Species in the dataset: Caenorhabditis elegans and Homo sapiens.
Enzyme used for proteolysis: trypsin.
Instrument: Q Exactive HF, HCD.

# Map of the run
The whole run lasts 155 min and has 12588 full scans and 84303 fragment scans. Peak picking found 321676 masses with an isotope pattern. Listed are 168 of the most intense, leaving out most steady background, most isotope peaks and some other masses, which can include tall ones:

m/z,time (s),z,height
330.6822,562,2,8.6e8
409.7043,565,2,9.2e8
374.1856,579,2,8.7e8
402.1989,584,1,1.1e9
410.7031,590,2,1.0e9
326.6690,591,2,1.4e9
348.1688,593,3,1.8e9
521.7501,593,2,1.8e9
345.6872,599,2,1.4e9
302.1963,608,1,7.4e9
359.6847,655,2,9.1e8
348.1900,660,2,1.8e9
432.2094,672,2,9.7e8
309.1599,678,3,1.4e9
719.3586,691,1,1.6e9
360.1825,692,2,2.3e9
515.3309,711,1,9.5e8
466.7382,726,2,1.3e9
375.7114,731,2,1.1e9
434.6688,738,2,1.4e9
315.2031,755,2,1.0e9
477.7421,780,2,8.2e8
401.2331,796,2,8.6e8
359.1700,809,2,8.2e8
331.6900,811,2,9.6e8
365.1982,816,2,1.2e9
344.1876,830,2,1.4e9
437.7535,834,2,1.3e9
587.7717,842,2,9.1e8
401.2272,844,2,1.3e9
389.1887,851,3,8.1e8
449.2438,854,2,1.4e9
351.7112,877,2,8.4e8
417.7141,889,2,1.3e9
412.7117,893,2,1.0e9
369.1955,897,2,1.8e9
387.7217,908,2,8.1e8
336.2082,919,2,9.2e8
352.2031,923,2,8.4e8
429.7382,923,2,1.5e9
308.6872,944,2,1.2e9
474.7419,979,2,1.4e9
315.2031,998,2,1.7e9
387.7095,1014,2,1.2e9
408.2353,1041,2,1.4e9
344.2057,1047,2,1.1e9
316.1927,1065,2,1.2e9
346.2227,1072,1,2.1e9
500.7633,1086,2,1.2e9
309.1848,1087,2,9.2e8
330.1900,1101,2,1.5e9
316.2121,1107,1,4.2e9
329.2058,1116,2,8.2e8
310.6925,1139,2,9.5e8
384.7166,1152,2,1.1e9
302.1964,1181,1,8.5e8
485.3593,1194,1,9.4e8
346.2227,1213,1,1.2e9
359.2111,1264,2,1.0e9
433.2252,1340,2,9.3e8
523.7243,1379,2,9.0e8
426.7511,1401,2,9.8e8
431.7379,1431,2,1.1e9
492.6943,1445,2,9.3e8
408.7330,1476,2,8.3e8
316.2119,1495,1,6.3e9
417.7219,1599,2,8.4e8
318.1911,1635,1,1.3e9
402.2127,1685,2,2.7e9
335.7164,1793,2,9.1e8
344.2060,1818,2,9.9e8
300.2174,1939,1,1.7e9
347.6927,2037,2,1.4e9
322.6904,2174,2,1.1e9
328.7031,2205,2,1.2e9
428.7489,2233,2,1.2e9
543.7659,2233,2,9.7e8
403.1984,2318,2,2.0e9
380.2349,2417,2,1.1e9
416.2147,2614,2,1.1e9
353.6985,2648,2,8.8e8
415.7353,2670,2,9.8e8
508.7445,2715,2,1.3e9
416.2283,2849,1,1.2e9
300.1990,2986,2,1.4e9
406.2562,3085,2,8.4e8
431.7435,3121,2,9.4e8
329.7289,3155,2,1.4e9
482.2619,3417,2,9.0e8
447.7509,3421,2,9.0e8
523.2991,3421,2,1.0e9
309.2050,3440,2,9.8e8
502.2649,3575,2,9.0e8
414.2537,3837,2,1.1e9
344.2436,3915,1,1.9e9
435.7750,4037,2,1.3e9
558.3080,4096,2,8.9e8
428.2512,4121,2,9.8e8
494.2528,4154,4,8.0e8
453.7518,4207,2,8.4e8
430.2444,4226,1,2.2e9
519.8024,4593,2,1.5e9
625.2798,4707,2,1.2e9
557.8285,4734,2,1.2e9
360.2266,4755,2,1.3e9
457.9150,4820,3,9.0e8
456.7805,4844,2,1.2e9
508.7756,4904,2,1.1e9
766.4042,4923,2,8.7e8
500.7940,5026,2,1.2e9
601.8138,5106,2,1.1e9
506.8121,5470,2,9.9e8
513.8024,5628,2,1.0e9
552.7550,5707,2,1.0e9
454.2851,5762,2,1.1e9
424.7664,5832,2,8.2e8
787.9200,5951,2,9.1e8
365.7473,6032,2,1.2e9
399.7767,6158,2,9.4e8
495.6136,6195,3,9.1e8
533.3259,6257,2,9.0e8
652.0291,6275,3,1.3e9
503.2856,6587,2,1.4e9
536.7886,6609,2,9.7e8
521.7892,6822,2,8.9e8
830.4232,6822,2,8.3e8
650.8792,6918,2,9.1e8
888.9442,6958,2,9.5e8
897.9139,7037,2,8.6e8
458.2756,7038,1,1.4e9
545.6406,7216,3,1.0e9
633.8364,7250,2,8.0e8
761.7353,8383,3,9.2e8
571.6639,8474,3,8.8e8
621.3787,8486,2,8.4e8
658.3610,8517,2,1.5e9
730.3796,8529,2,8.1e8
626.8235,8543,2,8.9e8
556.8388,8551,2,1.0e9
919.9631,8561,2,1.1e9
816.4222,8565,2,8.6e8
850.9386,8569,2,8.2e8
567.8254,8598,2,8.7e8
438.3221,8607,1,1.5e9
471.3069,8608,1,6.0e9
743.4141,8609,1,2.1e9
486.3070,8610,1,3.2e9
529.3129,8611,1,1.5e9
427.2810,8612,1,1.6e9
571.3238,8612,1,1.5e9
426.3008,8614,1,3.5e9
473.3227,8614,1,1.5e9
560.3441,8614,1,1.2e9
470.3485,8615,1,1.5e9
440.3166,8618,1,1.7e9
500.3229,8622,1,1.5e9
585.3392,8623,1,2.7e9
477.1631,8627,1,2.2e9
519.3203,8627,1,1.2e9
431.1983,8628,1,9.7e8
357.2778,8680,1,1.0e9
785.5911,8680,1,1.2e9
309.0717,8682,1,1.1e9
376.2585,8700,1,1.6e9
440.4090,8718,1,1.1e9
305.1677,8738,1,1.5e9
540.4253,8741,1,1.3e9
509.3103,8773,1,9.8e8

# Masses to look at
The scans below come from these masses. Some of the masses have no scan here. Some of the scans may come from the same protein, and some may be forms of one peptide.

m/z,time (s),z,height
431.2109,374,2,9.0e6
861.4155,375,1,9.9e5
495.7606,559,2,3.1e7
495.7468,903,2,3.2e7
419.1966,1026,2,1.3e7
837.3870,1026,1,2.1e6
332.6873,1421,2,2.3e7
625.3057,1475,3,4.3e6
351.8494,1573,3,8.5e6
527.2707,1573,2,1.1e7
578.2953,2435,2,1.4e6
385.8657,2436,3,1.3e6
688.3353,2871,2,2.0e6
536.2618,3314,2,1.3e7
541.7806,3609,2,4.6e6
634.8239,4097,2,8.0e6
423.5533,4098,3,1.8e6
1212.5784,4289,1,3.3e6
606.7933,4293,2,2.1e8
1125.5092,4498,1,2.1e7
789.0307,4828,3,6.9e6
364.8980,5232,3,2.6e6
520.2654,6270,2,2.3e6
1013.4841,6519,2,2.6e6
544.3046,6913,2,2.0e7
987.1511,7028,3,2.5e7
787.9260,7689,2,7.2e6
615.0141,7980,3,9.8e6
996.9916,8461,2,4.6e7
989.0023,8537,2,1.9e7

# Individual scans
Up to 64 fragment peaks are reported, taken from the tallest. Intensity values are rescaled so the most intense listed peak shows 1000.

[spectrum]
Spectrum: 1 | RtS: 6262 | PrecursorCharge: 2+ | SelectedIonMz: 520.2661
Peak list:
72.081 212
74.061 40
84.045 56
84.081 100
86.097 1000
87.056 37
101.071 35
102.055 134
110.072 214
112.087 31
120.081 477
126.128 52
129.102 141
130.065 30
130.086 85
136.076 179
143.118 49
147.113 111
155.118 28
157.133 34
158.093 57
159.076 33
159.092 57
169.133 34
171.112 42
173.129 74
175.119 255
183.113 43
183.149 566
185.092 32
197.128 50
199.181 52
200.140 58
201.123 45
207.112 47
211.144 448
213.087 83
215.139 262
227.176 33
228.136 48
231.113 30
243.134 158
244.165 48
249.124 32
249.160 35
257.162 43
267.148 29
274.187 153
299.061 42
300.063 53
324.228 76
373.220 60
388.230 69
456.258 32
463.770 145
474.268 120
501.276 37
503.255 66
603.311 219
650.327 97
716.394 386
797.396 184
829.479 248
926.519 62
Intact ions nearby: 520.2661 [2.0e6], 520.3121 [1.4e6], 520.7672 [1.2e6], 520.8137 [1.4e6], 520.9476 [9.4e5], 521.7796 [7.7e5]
Assigned peaks: 175.119 y1 +R; 274.187 y2 +V; 388.230 y3 +N; 503.255 y4 +D; 650.327 y5 +F; 797.396 y6 +F; 243.134 b2 +LE; 158.093 y1-NH3; 257.162 y2-NH3; 215.139 a2; 72.081 immonium V; 84.045 immonium E-H2O; 86.097 immonium L/I; 87.056 immonium N; 102.055 immonium E; 112.087 immonium R-NH3; 120.081 immonium F
Call: LEFFDNVR (prob. 99%)

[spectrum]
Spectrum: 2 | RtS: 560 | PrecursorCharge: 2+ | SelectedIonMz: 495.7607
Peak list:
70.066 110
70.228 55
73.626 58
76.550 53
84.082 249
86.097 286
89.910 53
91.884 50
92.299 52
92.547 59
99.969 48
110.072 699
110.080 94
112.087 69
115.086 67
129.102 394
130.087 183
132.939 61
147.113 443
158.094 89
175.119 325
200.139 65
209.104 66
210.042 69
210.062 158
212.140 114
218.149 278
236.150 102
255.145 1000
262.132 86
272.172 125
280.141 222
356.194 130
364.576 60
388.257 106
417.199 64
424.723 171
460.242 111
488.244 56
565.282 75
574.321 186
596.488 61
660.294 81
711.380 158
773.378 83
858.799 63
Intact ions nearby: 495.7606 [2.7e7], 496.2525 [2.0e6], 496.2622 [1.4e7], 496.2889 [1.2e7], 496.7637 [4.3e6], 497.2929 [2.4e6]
Assigned peaks: 147.113 y1 +K; 218.149 y2 +A; 388.257 y4 +GL; 574.321 y6 +AD; 711.380 y7 +H; 356.194 y7++; 424.723 y8++ +H; 460.242 y9++ +A; 280.141 b3 +AAH; 417.199 b4 +H; 660.294 b7 +ADG; 773.378 b8 +L; 129.102 y1-H2O; 130.087 y1-NH3; 200.139 y2-H2O; 262.132 b3-H2O; 115.086 a2; 209.104 internal AH; 84.082 immonium K-NH3; 86.097 immonium L/I; 110.072 immonium H
Call: AAHHADGLAK (prob. 99%)

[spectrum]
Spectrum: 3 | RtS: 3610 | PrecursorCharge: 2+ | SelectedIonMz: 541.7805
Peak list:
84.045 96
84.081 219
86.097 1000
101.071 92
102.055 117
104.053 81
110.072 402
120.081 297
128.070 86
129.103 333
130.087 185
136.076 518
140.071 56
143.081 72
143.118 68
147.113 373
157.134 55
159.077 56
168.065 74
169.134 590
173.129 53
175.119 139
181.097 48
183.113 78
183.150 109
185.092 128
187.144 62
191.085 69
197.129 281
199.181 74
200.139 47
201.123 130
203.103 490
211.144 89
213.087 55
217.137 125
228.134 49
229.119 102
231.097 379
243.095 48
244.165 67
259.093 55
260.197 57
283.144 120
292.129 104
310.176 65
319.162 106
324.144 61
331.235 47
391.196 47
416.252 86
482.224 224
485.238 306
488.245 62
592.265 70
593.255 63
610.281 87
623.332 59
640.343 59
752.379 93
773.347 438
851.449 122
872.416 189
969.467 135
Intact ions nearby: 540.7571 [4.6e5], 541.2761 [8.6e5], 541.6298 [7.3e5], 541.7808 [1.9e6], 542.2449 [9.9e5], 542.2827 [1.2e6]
Assigned peaks: 147.113 y1 +K; 319.162 y3 +GD; 482.224 y4 +Y; 610.281 y5 +Q; 773.347 y6 +Y; 872.416 y7 +V; 969.467 y8 +P; 485.238 y8++; 211.144 b2 +IP; 129.103 y1-H2O; 130.087 y1-NH3; 593.255 y5-NH3; 183.150 a2; 391.196 internal VYQ; 84.045 immonium Q-NH3; 84.081 immonium K-NH3; 86.097 immonium L/I; 101.071 immonium Q; 136.076 immonium Y
Call: IPVYQYGDK (prob. 99%)

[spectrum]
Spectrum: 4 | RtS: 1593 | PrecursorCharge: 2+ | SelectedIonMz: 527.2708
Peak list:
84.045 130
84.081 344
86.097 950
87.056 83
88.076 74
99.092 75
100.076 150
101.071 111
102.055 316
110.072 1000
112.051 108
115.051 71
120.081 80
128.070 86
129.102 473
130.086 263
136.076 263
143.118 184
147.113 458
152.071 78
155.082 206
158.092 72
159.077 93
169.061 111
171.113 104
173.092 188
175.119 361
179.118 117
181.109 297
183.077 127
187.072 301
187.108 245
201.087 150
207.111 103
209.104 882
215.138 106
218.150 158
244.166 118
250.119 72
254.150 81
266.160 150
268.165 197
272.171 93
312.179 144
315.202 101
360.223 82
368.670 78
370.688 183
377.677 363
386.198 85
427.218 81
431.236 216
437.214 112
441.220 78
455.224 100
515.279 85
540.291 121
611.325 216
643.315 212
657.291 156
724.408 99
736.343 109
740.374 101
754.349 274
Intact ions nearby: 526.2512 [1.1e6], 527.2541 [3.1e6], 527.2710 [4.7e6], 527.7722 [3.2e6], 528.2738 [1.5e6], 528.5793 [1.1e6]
Assigned peaks: 175.119 y1 +R; 312.179 y2 +H; 441.220 y3 +E; 540.291 y4 +V; 611.325 y5 +A; 724.408 y6 +L; 201.087 b2 +EA; 158.092 y1-NH3; 183.077 b2-H2O; 102.055 a1; 173.092 a2; 437.214 internal AVEH; 84.045 immonium E-H2O; 86.097 immonium L/I; 110.072 immonium H
Call: EAELAVEHR (prob. 99%)

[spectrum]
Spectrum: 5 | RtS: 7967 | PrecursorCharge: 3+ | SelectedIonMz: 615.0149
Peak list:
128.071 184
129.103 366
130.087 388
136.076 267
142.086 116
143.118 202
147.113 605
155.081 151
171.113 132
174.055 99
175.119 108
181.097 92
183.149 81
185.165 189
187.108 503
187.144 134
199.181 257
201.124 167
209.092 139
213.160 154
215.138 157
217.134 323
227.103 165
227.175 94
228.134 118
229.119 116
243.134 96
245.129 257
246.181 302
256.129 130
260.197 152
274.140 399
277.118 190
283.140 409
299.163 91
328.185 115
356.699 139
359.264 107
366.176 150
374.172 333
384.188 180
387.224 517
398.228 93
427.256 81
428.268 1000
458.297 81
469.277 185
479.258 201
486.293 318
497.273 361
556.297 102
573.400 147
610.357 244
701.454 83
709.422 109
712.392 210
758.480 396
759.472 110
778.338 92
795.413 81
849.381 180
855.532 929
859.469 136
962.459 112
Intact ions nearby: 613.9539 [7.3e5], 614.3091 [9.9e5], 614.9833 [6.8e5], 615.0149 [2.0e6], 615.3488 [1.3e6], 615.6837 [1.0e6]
Assigned peaks: none
Call: no confident match

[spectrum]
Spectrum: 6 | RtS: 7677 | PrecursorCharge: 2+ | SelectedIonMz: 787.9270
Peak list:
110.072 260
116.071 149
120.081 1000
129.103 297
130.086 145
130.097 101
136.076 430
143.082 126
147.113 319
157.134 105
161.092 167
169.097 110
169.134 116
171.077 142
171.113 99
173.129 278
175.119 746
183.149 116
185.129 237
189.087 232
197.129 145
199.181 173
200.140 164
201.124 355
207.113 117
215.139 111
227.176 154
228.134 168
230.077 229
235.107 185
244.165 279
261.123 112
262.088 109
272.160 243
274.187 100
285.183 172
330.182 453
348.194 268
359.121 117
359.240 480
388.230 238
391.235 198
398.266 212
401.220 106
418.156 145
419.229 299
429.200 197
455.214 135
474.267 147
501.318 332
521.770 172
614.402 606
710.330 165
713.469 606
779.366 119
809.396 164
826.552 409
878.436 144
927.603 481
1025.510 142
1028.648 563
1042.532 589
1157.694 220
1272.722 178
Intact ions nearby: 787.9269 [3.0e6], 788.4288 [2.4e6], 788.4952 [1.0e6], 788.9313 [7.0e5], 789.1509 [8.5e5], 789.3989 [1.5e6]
Assigned peaks: 175.119 y1 +R; 274.187 y2 +V; 388.230 y3 +N; 501.318 y4 +L; 614.402 y5 +L; 713.469 y6 +V; 826.552 y7 +L; 927.603 y8 +T; 1028.648 y9 +T; 1157.694 y10 +E; 1272.722 y11 +D; 189.087 b2 +ST; 418.156 b4 +ND; 171.077 b2-H2O; 161.092 a2; 359.121 internal NDE
Call: STNDETTLVLLNVR (prob. 99%)

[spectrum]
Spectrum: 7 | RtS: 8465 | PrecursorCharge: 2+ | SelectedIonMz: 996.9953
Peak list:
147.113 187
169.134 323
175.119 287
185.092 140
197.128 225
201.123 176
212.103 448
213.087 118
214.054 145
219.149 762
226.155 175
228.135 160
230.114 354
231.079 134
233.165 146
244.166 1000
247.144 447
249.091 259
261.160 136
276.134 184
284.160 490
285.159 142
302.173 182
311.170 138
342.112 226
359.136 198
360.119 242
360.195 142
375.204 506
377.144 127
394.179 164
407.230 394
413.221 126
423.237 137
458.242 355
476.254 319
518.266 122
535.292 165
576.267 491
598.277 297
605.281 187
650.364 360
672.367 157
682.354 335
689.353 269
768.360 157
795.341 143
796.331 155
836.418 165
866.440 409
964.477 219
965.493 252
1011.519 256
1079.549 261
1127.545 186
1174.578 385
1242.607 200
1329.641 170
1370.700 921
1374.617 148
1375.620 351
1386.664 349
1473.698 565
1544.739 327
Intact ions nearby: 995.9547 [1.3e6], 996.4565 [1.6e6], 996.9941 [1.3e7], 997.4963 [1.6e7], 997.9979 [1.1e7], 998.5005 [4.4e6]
Assigned peaks: 147.113 y1 +K; 244.166 y2 +P; 407.230 y3 +Y; 535.292 y4 +Q; 682.354 y5 +F; 1011.519 y8 +TDI; 1174.578 y9 +Y; 1370.700 y11 +PV; 247.144 b2 +FV; 375.204 b3 +Q; 476.254 b4 +T; 226.155 y2-H2O; 518.266 y4-NH3; 458.242 b4-H2O; 605.281 b5-H2O; 219.149 a2; 360.195 internal PVY; 576.267 internal PVYTD; 689.353 internal PVYTDI
Call: FVQTM(+15.99)PVYTDIFQYPK (prob. 99%)

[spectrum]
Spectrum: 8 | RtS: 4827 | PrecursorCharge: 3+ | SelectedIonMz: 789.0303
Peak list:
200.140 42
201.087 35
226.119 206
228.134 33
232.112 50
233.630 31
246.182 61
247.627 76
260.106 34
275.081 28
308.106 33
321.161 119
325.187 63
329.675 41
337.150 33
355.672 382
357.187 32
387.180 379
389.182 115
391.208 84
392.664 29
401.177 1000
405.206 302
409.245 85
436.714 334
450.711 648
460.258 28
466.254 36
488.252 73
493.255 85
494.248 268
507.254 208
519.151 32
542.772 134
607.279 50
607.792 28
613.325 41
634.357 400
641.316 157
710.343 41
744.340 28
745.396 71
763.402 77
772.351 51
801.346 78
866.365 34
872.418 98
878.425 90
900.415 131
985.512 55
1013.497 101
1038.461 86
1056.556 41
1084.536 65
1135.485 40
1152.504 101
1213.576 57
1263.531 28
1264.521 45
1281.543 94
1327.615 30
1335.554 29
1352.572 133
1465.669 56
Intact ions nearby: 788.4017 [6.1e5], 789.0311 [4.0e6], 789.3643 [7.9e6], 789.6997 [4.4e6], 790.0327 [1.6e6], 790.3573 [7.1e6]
Assigned peaks: 246.182 y2 +VK; 409.245 y3 +Y; 634.357 y5 +PQ; 763.402 y6 +E; 878.425 y7 +D; 1038.461 y8 +C(+57.02); 1152.504 y9 +N; 1281.543 y10 +E; 1352.572 y11 +A; 1465.669 y12 +L; 357.187 b3 +REA; 494.248 b4 +H; 247.627 b4++; 641.316 b5 +F; 321.161 b5++; 801.346 b6 +C(+57.02); 401.177 b6++; 900.415 b7 +V; 450.711 b7++; 1013.497 b8 +L; 507.254 b8++; 1084.536 b9 +A; 542.772 b9++; 1213.576 b10 +E; 1327.615 b11 +N; 866.365 b14++ +C(+57.02)DE; 745.396 y6-H2O; 1263.531 y10-H2O; 1264.521 y10-NH3; 1335.554 y11-NH3; 392.664 b6-NH3++; 466.254 a4; 613.325 a5; 872.418 a7; 201.087 internal EA; 226.119 internal PQ; 232.112 internal C(+57.02)V-CO; 260.106 internal C(+57.02)V; 275.081 internal NC(+57.02); 308.106 internal FC(+57.02); 389.182 internal PQY; 488.252 internal PQYV; 519.151 internal ENC(+57.02)D
Call: REAHFC(+57.02)VLAENC(+57.02)DEPQYVK (prob. 99%)

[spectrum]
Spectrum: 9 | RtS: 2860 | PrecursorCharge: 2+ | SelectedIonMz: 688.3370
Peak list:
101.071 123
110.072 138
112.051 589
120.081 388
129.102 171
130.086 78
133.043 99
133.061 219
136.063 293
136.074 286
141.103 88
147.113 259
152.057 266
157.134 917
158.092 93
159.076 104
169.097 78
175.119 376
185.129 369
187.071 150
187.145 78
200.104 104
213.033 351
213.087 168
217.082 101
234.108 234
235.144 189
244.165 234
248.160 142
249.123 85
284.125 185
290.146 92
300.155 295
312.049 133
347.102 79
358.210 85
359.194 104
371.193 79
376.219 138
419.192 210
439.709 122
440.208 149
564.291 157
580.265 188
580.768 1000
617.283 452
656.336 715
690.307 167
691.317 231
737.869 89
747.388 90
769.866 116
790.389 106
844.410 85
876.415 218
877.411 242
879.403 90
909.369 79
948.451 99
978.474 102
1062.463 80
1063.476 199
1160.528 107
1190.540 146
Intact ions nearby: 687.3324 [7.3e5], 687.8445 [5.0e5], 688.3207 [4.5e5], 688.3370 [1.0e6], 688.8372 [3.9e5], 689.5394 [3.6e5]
Assigned peaks: 147.113 y1 +K; 248.160 y2 +T; 376.219 y3 +Q; 747.388 y6 +EEI; 1190.540 y10; 185.129 b2 +AI; 300.155 b3 +D; 371.193 b4 +A; 129.102 y1-H2O; 130.086 y1-NH3; 358.210 y3-H2O; 359.194 y3-NH3; 157.134 a2; 101.071 immonium Q
Call: AIDAQEEEIQTK picked at isotope +1 (prob. 50%); else AIDAQ(+0.98)EEEIQTK (prob. 40%)

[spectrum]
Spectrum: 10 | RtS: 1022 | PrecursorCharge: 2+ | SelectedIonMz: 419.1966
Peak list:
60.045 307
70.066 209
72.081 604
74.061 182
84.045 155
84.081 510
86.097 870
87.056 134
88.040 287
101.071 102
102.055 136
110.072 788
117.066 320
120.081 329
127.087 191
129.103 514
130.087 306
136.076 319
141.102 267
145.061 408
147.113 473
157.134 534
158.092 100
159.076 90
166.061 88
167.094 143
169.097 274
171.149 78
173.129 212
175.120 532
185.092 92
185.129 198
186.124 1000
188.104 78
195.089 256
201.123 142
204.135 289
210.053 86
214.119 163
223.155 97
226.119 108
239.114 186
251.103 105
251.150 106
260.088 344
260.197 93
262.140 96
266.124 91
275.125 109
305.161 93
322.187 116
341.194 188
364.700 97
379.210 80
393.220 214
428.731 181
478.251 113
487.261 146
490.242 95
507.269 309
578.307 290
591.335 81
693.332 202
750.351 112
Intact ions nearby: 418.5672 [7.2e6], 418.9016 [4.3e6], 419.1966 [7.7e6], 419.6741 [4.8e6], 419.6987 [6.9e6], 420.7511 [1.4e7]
Assigned peaks: 175.120 y1 +R; 322.187 y2 +F; 393.220 y3 +A; 507.269 y4 +N; 578.307 y5 +A; 693.332 y6 +D; 750.351 y7 +G; 145.061 b2 +SG; 260.088 b3 +D; 158.092 y1-NH3; 305.161 y2-NH3; 490.242 y4-NH3; 60.045 a1; 117.066 a2; 87.056 immonium N; 88.040 immonium D; 120.081 immonium F
Call: SGDANAFR (prob. 99%)

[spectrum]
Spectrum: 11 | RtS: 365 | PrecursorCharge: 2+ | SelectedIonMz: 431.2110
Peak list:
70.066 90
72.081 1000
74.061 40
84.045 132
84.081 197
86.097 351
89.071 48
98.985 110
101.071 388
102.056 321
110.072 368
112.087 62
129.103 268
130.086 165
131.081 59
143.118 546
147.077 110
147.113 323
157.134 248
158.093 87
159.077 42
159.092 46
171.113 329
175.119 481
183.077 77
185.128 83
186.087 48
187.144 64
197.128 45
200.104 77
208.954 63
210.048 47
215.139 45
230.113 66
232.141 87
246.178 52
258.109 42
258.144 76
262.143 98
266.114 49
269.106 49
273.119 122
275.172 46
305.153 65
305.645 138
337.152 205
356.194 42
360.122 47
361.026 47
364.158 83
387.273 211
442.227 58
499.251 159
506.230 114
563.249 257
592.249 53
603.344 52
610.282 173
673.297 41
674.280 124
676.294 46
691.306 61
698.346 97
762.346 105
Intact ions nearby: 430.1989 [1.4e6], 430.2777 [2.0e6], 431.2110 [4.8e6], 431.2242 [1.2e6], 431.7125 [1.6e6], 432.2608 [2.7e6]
Assigned peaks: 147.113 y1 +K; 262.143 y2 +D; 506.230 y4 +PM(+15.99); 563.249 y5 +G; 691.306 y6 +Q; 762.346 y7 +A; 171.113 b2 +VA; 356.194 b4 +QG; 129.103 y1-H2O; 130.086 y1-NH3; 442.227 y4-CH4SO; 499.251 y5-CH4SO; 273.119 y5-H2O++; 673.297 y6-H2O; 674.280 y6-NH3; 337.152 y6-H2O++; 698.346 y7-CH4SO; 143.118 a2; 360.122 internal PM(+15.99)D; 70.066 immonium P; 72.081 immonium V; 84.045 immonium Q-NH3; 84.081 immonium K-NH3; 101.071 immonium Q
Call: VAQGPM(+15.99)DK (prob. 85%); else VAQGP(+15.99)MDK (prob. 10%)

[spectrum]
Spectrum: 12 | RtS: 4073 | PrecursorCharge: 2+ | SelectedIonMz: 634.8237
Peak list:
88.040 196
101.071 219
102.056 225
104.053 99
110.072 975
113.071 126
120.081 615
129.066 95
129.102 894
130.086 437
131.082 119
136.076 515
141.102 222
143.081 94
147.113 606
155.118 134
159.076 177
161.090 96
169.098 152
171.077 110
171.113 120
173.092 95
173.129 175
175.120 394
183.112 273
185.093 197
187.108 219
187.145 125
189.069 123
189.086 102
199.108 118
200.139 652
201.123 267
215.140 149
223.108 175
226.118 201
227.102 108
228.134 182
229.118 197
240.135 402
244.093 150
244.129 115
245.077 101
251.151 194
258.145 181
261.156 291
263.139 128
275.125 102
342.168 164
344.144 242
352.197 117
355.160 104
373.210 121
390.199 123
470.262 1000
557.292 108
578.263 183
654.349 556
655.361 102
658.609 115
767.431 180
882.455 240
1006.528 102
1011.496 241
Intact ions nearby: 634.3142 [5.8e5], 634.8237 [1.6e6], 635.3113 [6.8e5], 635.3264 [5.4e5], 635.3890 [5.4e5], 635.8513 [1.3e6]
Assigned peaks: 147.113 y1 +K; 373.210 y3 +PE; 470.262 y4 +P; 557.292 y5 +S; 654.349 y6 +P; 767.431 y7 +L; 882.455 y8 +D; 1011.496 y9 +E; 159.076 b2 +GT; 258.145 b3 +V; 129.102 y1-H2O; 130.086 y1-NH3; 240.135 b3-H2O; 131.082 a2; 344.144 internal VED; 88.040 immonium D; 102.056 immonium E
Call: GTVEDLPSPPEK (prob. 99%)

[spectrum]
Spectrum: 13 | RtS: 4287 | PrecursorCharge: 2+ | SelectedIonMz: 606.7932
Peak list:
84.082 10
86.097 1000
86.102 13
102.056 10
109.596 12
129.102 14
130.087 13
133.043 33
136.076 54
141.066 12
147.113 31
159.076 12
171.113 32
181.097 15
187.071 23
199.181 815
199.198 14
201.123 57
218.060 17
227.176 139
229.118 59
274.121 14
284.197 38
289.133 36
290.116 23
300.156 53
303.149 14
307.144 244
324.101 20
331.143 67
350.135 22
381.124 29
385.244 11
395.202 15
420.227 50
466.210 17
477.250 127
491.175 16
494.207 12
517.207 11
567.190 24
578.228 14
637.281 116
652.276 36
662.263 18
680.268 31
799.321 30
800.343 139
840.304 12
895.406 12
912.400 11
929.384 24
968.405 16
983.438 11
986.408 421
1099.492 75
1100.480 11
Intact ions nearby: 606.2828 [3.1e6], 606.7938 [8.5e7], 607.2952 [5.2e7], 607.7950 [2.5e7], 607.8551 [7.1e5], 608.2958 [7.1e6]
Assigned peaks: 147.113 y1 +K; 307.144 y2 +C(+57.02); 420.227 y3 +L; 477.250 y4 +G; 637.281 y5 +C(+57.02); 800.343 y6 +Y; 929.384 y7 +E; 986.408 y8 +G; 1099.492 y9 +I; 227.176 b2 +II; 284.197 b3 +G; 129.102 y1-H2O; 130.087 y1-NH3; 289.133 y2-H2O; 290.116 y2-NH3; 968.405 y8-H2O; 199.181 a2; 159.076 internal GE-CO; 171.113 internal IG; 187.071 internal GE; 218.060 internal C(+57.02)G; 274.121 internal LC(+57.02); 300.156 internal IGE; 324.101 internal YC(+57.02); 331.143 internal C(+57.02)GL; 350.135 internal GEY; 381.124 internal YC(+57.02)G; 491.175 internal C(+57.02)GLC(+57.02); 494.207 internal YC(+57.02)GL; 84.082 immonium K-NH3; 86.097 immonium L/I; 102.056 immonium E; 133.043 immonium C(cam); 136.076 immonium Y
Call: IIGEYC(+57.02)GLC(+57.02)K (prob. 99%)

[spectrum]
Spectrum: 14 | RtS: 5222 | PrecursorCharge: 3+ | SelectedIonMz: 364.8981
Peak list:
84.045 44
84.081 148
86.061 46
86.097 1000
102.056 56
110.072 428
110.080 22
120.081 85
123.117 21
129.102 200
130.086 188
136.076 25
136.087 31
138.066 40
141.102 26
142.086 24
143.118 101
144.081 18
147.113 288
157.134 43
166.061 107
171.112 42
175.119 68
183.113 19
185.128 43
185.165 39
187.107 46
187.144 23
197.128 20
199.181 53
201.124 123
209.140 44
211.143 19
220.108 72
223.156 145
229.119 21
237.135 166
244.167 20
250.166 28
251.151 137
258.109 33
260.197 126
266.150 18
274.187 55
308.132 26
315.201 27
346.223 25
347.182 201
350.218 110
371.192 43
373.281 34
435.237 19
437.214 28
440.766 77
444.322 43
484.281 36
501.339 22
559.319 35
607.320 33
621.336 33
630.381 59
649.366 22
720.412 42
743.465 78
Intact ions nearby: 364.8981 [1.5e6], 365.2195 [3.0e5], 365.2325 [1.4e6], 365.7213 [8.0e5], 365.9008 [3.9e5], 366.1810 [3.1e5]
Assigned peaks: 147.113 y1 +K; 260.197 y2 +I; 373.281 y3 +L; 187.144 y3++; 444.322 y4 +A; 630.381 y6 +GE; 743.465 y7 +L; 440.766 y8++ +H; 350.218 b3 +LVH; 649.366 b6 +LGE; 129.102 y1-H2O; 130.086 y1-NH3; 185.165 a2; 143.118 internal LG-CO; 157.134 internal AL-CO; 171.112 internal LG; 185.128 internal AL; 209.140 internal VH-CO; 223.156 internal HL-CO; 237.135 internal VH; 251.151 internal HL; 258.109 internal GEA; 371.192 internal LGEA; 437.214 internal HLGE; 84.045 immonium E-H2O; 84.081 immonium K-NH3; 86.097 immonium L/I; 102.056 immonium E; 110.072 immonium H
Call: LVHLGEALIK (prob. 99%)

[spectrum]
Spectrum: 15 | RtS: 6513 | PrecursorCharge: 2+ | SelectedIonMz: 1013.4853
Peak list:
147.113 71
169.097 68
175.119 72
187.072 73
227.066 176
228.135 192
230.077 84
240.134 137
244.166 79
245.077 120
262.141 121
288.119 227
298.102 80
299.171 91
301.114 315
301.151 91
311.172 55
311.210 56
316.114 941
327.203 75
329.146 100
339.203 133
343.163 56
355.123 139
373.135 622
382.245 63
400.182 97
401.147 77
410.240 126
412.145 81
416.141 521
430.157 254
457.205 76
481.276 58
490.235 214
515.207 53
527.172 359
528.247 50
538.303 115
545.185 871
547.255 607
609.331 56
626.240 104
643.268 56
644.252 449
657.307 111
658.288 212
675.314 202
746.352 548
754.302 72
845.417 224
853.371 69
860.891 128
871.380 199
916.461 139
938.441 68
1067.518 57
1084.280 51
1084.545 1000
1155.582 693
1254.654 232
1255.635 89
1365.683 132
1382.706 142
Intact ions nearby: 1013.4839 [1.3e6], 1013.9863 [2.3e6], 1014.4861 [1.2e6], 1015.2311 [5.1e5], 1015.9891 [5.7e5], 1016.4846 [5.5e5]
Assigned peaks: 147.113 y1 +K; 262.141 y2 +D; 490.235 y4 +PM; 547.255 y5 +G; 675.314 y6 +Q; 746.352 y7 +A; 845.417 y8 +V; 916.461 y9 +A; 1084.545 y11 +PA; 1155.582 y12 +A; 1254.654 y13 +V; 1382.706 y14 +Q; 245.077 b2 +(+42.01)-SD; 316.114 b3 +A; 373.135 b4 +G; 430.157 b5 +G; 545.185 b6 +D; 644.252 b7 +V; 871.380 b9 +QV; 657.307 y6-H2O; 658.288 y6-NH3; 1067.518 y11-NH3; 1365.683 y14-NH3; 227.066 b2-H2O; 298.102 b3-H2O; 355.123 b4-H2O; 412.145 b5-H2O; 527.172 b6-H2O; 626.240 b7-H2O; 754.302 b8-H2O; 853.371 b9-H2O; 288.119 a3; 169.097 internal AP; 187.072 internal DA; 228.135 internal VQ; 230.077 internal GGD; 240.134 internal APA; 299.171 internal QVA; 301.114 internal DAGG; 311.172 internal APAA; 327.203 internal VQV; 329.146 internal GGDV; 339.203 internal VAPA; 343.163 internal DVQ; 400.182 internal GDVQ; 401.147 internal GPMD; 410.240 internal PAAVA; 538.303 internal PAAVAQ
Call: (+42.01)-SDAGGDVQVAPAAVAQGPMDK (prob. 99%)

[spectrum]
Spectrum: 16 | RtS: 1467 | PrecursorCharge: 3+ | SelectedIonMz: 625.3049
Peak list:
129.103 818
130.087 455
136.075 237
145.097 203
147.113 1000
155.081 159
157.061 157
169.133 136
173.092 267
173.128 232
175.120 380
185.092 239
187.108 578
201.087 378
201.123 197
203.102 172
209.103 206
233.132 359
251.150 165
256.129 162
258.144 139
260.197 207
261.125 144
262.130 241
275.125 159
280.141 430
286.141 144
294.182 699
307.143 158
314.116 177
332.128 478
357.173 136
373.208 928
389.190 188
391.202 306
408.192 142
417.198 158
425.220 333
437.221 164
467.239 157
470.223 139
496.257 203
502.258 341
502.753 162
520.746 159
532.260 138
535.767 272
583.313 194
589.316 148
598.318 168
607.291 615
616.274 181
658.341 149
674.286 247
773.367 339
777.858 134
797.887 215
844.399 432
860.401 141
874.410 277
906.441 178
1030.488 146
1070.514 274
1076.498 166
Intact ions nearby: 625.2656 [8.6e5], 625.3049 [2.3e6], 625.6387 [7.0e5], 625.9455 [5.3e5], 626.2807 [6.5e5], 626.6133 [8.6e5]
Against scan 2, the neutral mass is about 883.39 Da heavier. Recurring here: that scan's b3, b4, b8 and y1. Moved by the same mass, divided by the ion's charge: scan 2's y7++ to 797.887 (y14++ here).
Assigned peaks: 147.113 y1 +K; 307.143 y2 +C(+57.02); 408.192 y3 +T; 674.286 y5 +HE; 797.887 y14++; 532.260 y14+++; 280.141 b3 +AAH; 417.198 b4 +H; 209.103 b4++; 773.367 b8; 844.399 b9 +A; 1030.488 b10 +K(+58.01); 129.103 y1-H2O; 130.087 y1-NH3; 262.130 b3-H2O; 470.223 b5-H2O; 1070.514 b11-NH3; 286.141 internal DGL; 357.173 internal ADGL
Call: AAHHADGLAK(+58.01)GLHETC(+57.02)K (prob. 75%); else anything else (prob. 25%)

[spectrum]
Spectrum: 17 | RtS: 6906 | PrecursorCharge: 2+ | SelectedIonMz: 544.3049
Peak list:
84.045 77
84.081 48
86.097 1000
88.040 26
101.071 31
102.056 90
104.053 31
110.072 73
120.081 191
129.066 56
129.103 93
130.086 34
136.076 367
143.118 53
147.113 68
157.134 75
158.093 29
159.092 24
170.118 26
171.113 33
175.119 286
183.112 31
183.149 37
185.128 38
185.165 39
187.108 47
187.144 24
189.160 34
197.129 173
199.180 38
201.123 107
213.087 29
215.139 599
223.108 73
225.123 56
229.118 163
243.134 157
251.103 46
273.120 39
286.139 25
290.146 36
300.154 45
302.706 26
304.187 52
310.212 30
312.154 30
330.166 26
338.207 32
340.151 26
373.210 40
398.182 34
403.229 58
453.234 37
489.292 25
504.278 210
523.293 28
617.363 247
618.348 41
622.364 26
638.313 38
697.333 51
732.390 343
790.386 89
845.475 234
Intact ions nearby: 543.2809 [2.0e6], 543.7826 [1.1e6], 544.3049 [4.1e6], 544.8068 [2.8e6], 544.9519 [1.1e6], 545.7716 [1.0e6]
Assigned peaks: 175.119 y1 +R; 290.146 y2 +D; 403.229 y3 +L; 504.278 y4 +T; 617.363 y5 +L; 732.390 y6 +D; 845.475 y7 +I; 243.134 b2 +EI; 158.093 y1-NH3; 273.120 y2-NH3; 225.123 b2-H2O; 338.207 b3-H2O; 453.234 b4-H2O; 102.056 a1; 215.139 a2; 201.123 internal ID-CO; 229.118 internal ID; 312.154 internal DLT-H2O; 330.166 internal DLT; 84.045 immonium E-H2O; 86.097 immonium L/I; 88.040 immonium D
Call: EIIDLTLDR (prob. 99%)

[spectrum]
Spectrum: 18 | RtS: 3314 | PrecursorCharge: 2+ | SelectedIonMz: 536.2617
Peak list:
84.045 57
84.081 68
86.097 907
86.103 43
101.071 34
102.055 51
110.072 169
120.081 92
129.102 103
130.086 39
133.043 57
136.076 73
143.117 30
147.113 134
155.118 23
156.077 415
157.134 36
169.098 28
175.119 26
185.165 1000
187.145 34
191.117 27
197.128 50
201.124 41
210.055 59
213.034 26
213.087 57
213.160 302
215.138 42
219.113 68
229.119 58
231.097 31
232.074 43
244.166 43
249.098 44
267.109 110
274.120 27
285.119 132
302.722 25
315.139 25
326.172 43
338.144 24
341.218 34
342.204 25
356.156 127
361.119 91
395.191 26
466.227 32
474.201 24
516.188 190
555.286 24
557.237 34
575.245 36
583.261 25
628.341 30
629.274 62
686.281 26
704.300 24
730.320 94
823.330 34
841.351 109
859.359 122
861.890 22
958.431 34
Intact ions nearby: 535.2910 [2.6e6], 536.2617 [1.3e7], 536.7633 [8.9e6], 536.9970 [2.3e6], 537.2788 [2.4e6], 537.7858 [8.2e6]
Assigned peaks: 156.077 y1 +H; 285.119 y2 +E; 356.156 y3 +A; 516.188 y4 +C(+57.02); 629.274 y5 +L; 315.139 y5++; 730.320 y6 +T; 859.359 y7 +E; 958.431 y8 +V; 213.160 b2 +LV; 342.204 b3 +E; 267.109 y2-H2O; 338.144 y3-H2O; 841.351 y7-H2O; 185.165 a2; 187.145 internal TL-CO; 197.128 internal TL-H2O; 201.124 internal VE-CO; 213.087 internal ET-H2O; 215.138 internal TL; 229.119 internal VE; 231.097 internal ET; 232.074 internal C(+57.02)A; 274.120 internal LC(+57.02); 361.119 internal C(+57.02)AE; 474.201 internal LC(+57.02)AE; 84.045 immonium E-H2O; 86.097 immonium L/I; 102.055 immonium E; 110.072 immonium H; 133.043 immonium C(cam)
Call: LVETLC(+57.02)AEH (prob. 99%)

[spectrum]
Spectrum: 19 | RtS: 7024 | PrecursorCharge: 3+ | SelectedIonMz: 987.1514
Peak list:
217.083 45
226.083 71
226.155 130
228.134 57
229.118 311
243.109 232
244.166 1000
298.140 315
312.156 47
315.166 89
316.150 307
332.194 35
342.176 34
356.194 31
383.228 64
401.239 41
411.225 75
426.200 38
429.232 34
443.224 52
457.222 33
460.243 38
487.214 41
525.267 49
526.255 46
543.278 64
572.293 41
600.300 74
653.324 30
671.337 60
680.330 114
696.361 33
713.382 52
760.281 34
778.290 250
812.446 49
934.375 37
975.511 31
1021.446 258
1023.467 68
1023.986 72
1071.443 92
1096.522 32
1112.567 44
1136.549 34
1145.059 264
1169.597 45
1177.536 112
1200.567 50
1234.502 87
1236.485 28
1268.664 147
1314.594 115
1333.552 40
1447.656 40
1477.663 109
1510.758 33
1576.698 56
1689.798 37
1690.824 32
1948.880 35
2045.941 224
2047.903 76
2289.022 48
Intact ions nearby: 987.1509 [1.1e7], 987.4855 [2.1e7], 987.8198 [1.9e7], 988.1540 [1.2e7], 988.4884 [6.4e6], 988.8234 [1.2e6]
Assigned peaks: 244.166 y2 +PK; 460.243 y4 +TD; 312.156 y5++ +Y; 680.330 y6 +G; 1021.446 y9 +PED; 1177.536 y11 +GV; 1314.594 y12 +H; 1477.663 y13 +Y; 1576.698 y14 +V; 1689.798 y15 +L; 1096.522 y20++; 1145.059 y21++ +P; 229.118 b2 +VE; 316.150 b3 +S; 429.232 b4 +I; 543.278 b5 +N; 671.337 b6 +Q; 226.155 y2-H2O; 1136.549 y21-NH3++; 1200.567 y22-NH3++; 298.140 b3-H2O; 411.225 b4-H2O; 525.267 b5-H2O; 526.255 b5-NH3; 653.324 b6-H2O; 401.239 a4; 217.083 internal ES; 228.134 internal IN; 243.109 internal NQ; 315.166 internal SIN; 356.194 internal INQ; 443.224 internal SINQ; 457.222 internal VYHG; 487.214 internal PSSTN; 600.300 internal PSSTNL
Call: VESINQPSSTNLLVYHGVPEDGYTDPK (prob. 99%)

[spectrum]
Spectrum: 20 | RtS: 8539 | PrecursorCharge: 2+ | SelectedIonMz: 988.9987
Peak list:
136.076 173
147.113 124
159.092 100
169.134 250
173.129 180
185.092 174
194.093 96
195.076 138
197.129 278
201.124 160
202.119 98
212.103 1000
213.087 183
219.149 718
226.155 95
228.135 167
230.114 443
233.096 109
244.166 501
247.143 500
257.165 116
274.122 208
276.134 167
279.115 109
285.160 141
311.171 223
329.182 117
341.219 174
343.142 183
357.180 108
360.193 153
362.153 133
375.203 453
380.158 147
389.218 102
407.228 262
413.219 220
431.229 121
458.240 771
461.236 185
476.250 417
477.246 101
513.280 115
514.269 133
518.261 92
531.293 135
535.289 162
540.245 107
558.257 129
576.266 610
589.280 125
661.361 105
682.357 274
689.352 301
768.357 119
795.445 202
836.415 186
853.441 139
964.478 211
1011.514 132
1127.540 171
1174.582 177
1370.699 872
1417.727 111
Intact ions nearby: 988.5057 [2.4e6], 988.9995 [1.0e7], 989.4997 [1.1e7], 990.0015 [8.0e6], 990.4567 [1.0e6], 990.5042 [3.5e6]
Relative to scan 7, this peptide measures about 15.99 Da lighter. Shared peaks include that scan's y1, y2, y3, y4, y5, y8, y9 and y11.
Assigned peaks: 147.113 y1 +K; 244.166 y2 +P; 407.228 y3 +Y; 535.289 y4 +Q; 682.357 y5 +F; 795.445 y6 +I; 1011.514 y8 +TD; 1174.582 y9 +Y; 1370.699 y11 +PV; 247.143 b2 +FV; 375.203 b3 +Q; 476.250 b4 +T; 226.155 y2-H2O; 389.218 y3-H2O; 518.261 y4-NH3; 458.240 b4-H2O; 589.280 b5-H2O; 219.149 a2; 169.134 internal PV-CO; 197.129 internal PV; 202.119 internal QT-CO; 212.103 internal QT-H2O; 228.135 internal VQ; 230.114 internal QT; 233.096 internal TM; 276.134 internal FQ; 311.171 internal VQT-H2O; 329.182 internal VQT; 360.193 internal PVY; 461.236 internal PVYT; 576.266 internal PVYTD; 689.352 internal PVYTDI; 136.076 immonium Y
Call: FVQTMPVYTDIFQYPK (prob. 99%)

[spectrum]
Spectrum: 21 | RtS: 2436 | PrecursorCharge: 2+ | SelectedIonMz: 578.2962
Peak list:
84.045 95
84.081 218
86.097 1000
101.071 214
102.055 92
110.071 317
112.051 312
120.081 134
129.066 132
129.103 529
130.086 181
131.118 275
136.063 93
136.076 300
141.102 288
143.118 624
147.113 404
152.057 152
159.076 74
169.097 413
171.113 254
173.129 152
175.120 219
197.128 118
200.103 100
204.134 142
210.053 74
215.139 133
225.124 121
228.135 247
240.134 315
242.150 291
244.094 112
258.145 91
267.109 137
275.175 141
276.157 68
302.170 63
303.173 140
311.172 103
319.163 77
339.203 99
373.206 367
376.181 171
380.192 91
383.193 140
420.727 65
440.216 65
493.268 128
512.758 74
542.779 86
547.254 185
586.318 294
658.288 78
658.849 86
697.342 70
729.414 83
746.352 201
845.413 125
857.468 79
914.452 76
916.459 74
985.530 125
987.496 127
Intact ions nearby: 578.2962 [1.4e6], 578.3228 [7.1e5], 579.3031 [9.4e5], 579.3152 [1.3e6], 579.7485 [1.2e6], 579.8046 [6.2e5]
Compared with scan 15, the neutral mass is about 870.38 Da lighter. Shared peaks include scan 15's y1, y5, y7, y8 and y9.
Assigned peaks: 147.113 y1 +K; 547.254 y5; 746.352 y7 +AQ; 845.413 y8 +V; 916.459 y9 +A; 987.496 y10 +A; 542.779 y11++ +P; 169.097 b2 +AP; 240.134 b3 +A; 311.172 b4 +A; 129.103 y1-H2O; 130.086 y1-NH3; 658.288 y6-NH3; 141.102 a2; 242.150 internal AAV; 339.203 internal PAAV; 84.045 immonium Q-NH3; 84.081 immonium K-NH3; 101.071 immonium Q
Call: APAAVAQGPMDK (prob. 99%)

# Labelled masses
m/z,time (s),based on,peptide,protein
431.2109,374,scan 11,VAQGPM(+15.99)DK (site uncertain),rps-12
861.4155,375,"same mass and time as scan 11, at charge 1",VAQGPM(+15.99)DK (site uncertain),rps-12
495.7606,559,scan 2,AAHHADGLAK,rps-12
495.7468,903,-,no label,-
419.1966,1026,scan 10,SGDANAFR,pfn-2
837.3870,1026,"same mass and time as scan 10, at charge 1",SGDANAFR,pfn-2
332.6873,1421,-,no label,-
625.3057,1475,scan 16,AAHHADGLAK(+58.01)GLHETC(+57.02)K (uncertain),"rps-12, if the peptide is right"
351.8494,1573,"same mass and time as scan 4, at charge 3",EAELAVEHR,plin-1
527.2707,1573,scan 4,EAELAVEHR,plin-1
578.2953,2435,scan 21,APAAVAQGPMDK,rps-12
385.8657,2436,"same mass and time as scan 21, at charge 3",APAAVAQGPMDK,rps-12
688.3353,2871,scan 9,AIDAQEEEIQTK picked at isotope +1 (uncertain),rhgf-3
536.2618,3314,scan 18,LVETLC(+57.02)AEH,rps-12
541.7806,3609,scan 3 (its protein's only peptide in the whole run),IPVYQYGDK,cnnm-1 (rests on one peptide)
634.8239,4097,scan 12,GTVEDLPSPPEK,Malectin domain-containing protein (Q95QG1)
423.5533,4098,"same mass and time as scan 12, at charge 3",GTVEDLPSPPEK,Malectin domain-containing protein (Q95QG1)
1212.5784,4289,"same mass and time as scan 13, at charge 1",IIGEYC(+57.02)GLC(+57.02)K,rps-12
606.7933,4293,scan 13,IIGEYC(+57.02)GLC(+57.02)K,rps-12
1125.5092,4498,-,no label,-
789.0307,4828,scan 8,REAHFC(+57.02)VLAENC(+57.02)DEPQYVK,rps-12
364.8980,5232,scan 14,LVHLGEALIK,rhgf-3
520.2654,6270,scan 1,LEFFDNVR,rhgf-3
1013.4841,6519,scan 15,(+42.01)-SDAGGDVQVAPAAVAQGPMDK,rps-12
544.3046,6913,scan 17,EIIDLTLDR,mec-12
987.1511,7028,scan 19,VESINQPSSTNLLVYHGVPEDGYTDPK,C34H4.1
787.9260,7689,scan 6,STNDETTLVLLNVR,C34H4.1
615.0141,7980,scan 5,no label,-
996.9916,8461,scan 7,FVQTM(+15.99)PVYTDIFQYPK,C34H4.1
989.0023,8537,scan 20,FVQTMPVYTDIFQYPK,C34H4.1

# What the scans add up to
- Scans 1, 9 and 14: 3 peptides of DH domain-containing protein (rhgf-3, A0A0K3AQN0). These scans cover residues 1099-1108, 1271-1278 and 1567-1578 of its 1619 residues.
- Scans 2, 8, 11, 13, 15, 18 and 21: 7 peptides of Small ribosomal subunit protein eS12 (rps-12, P49196). These scans cover residues 2-22, 32-41, 53-80 and 92-101 of its 140 residues. Scan 16 may belong here too.
- Scans 6, 7, 19 and 20: 3 peptides of Amine oxidase (C34H4.1, O45144). These scans cover residues 139-152, 164-190 and 316-331 of its 397 residues.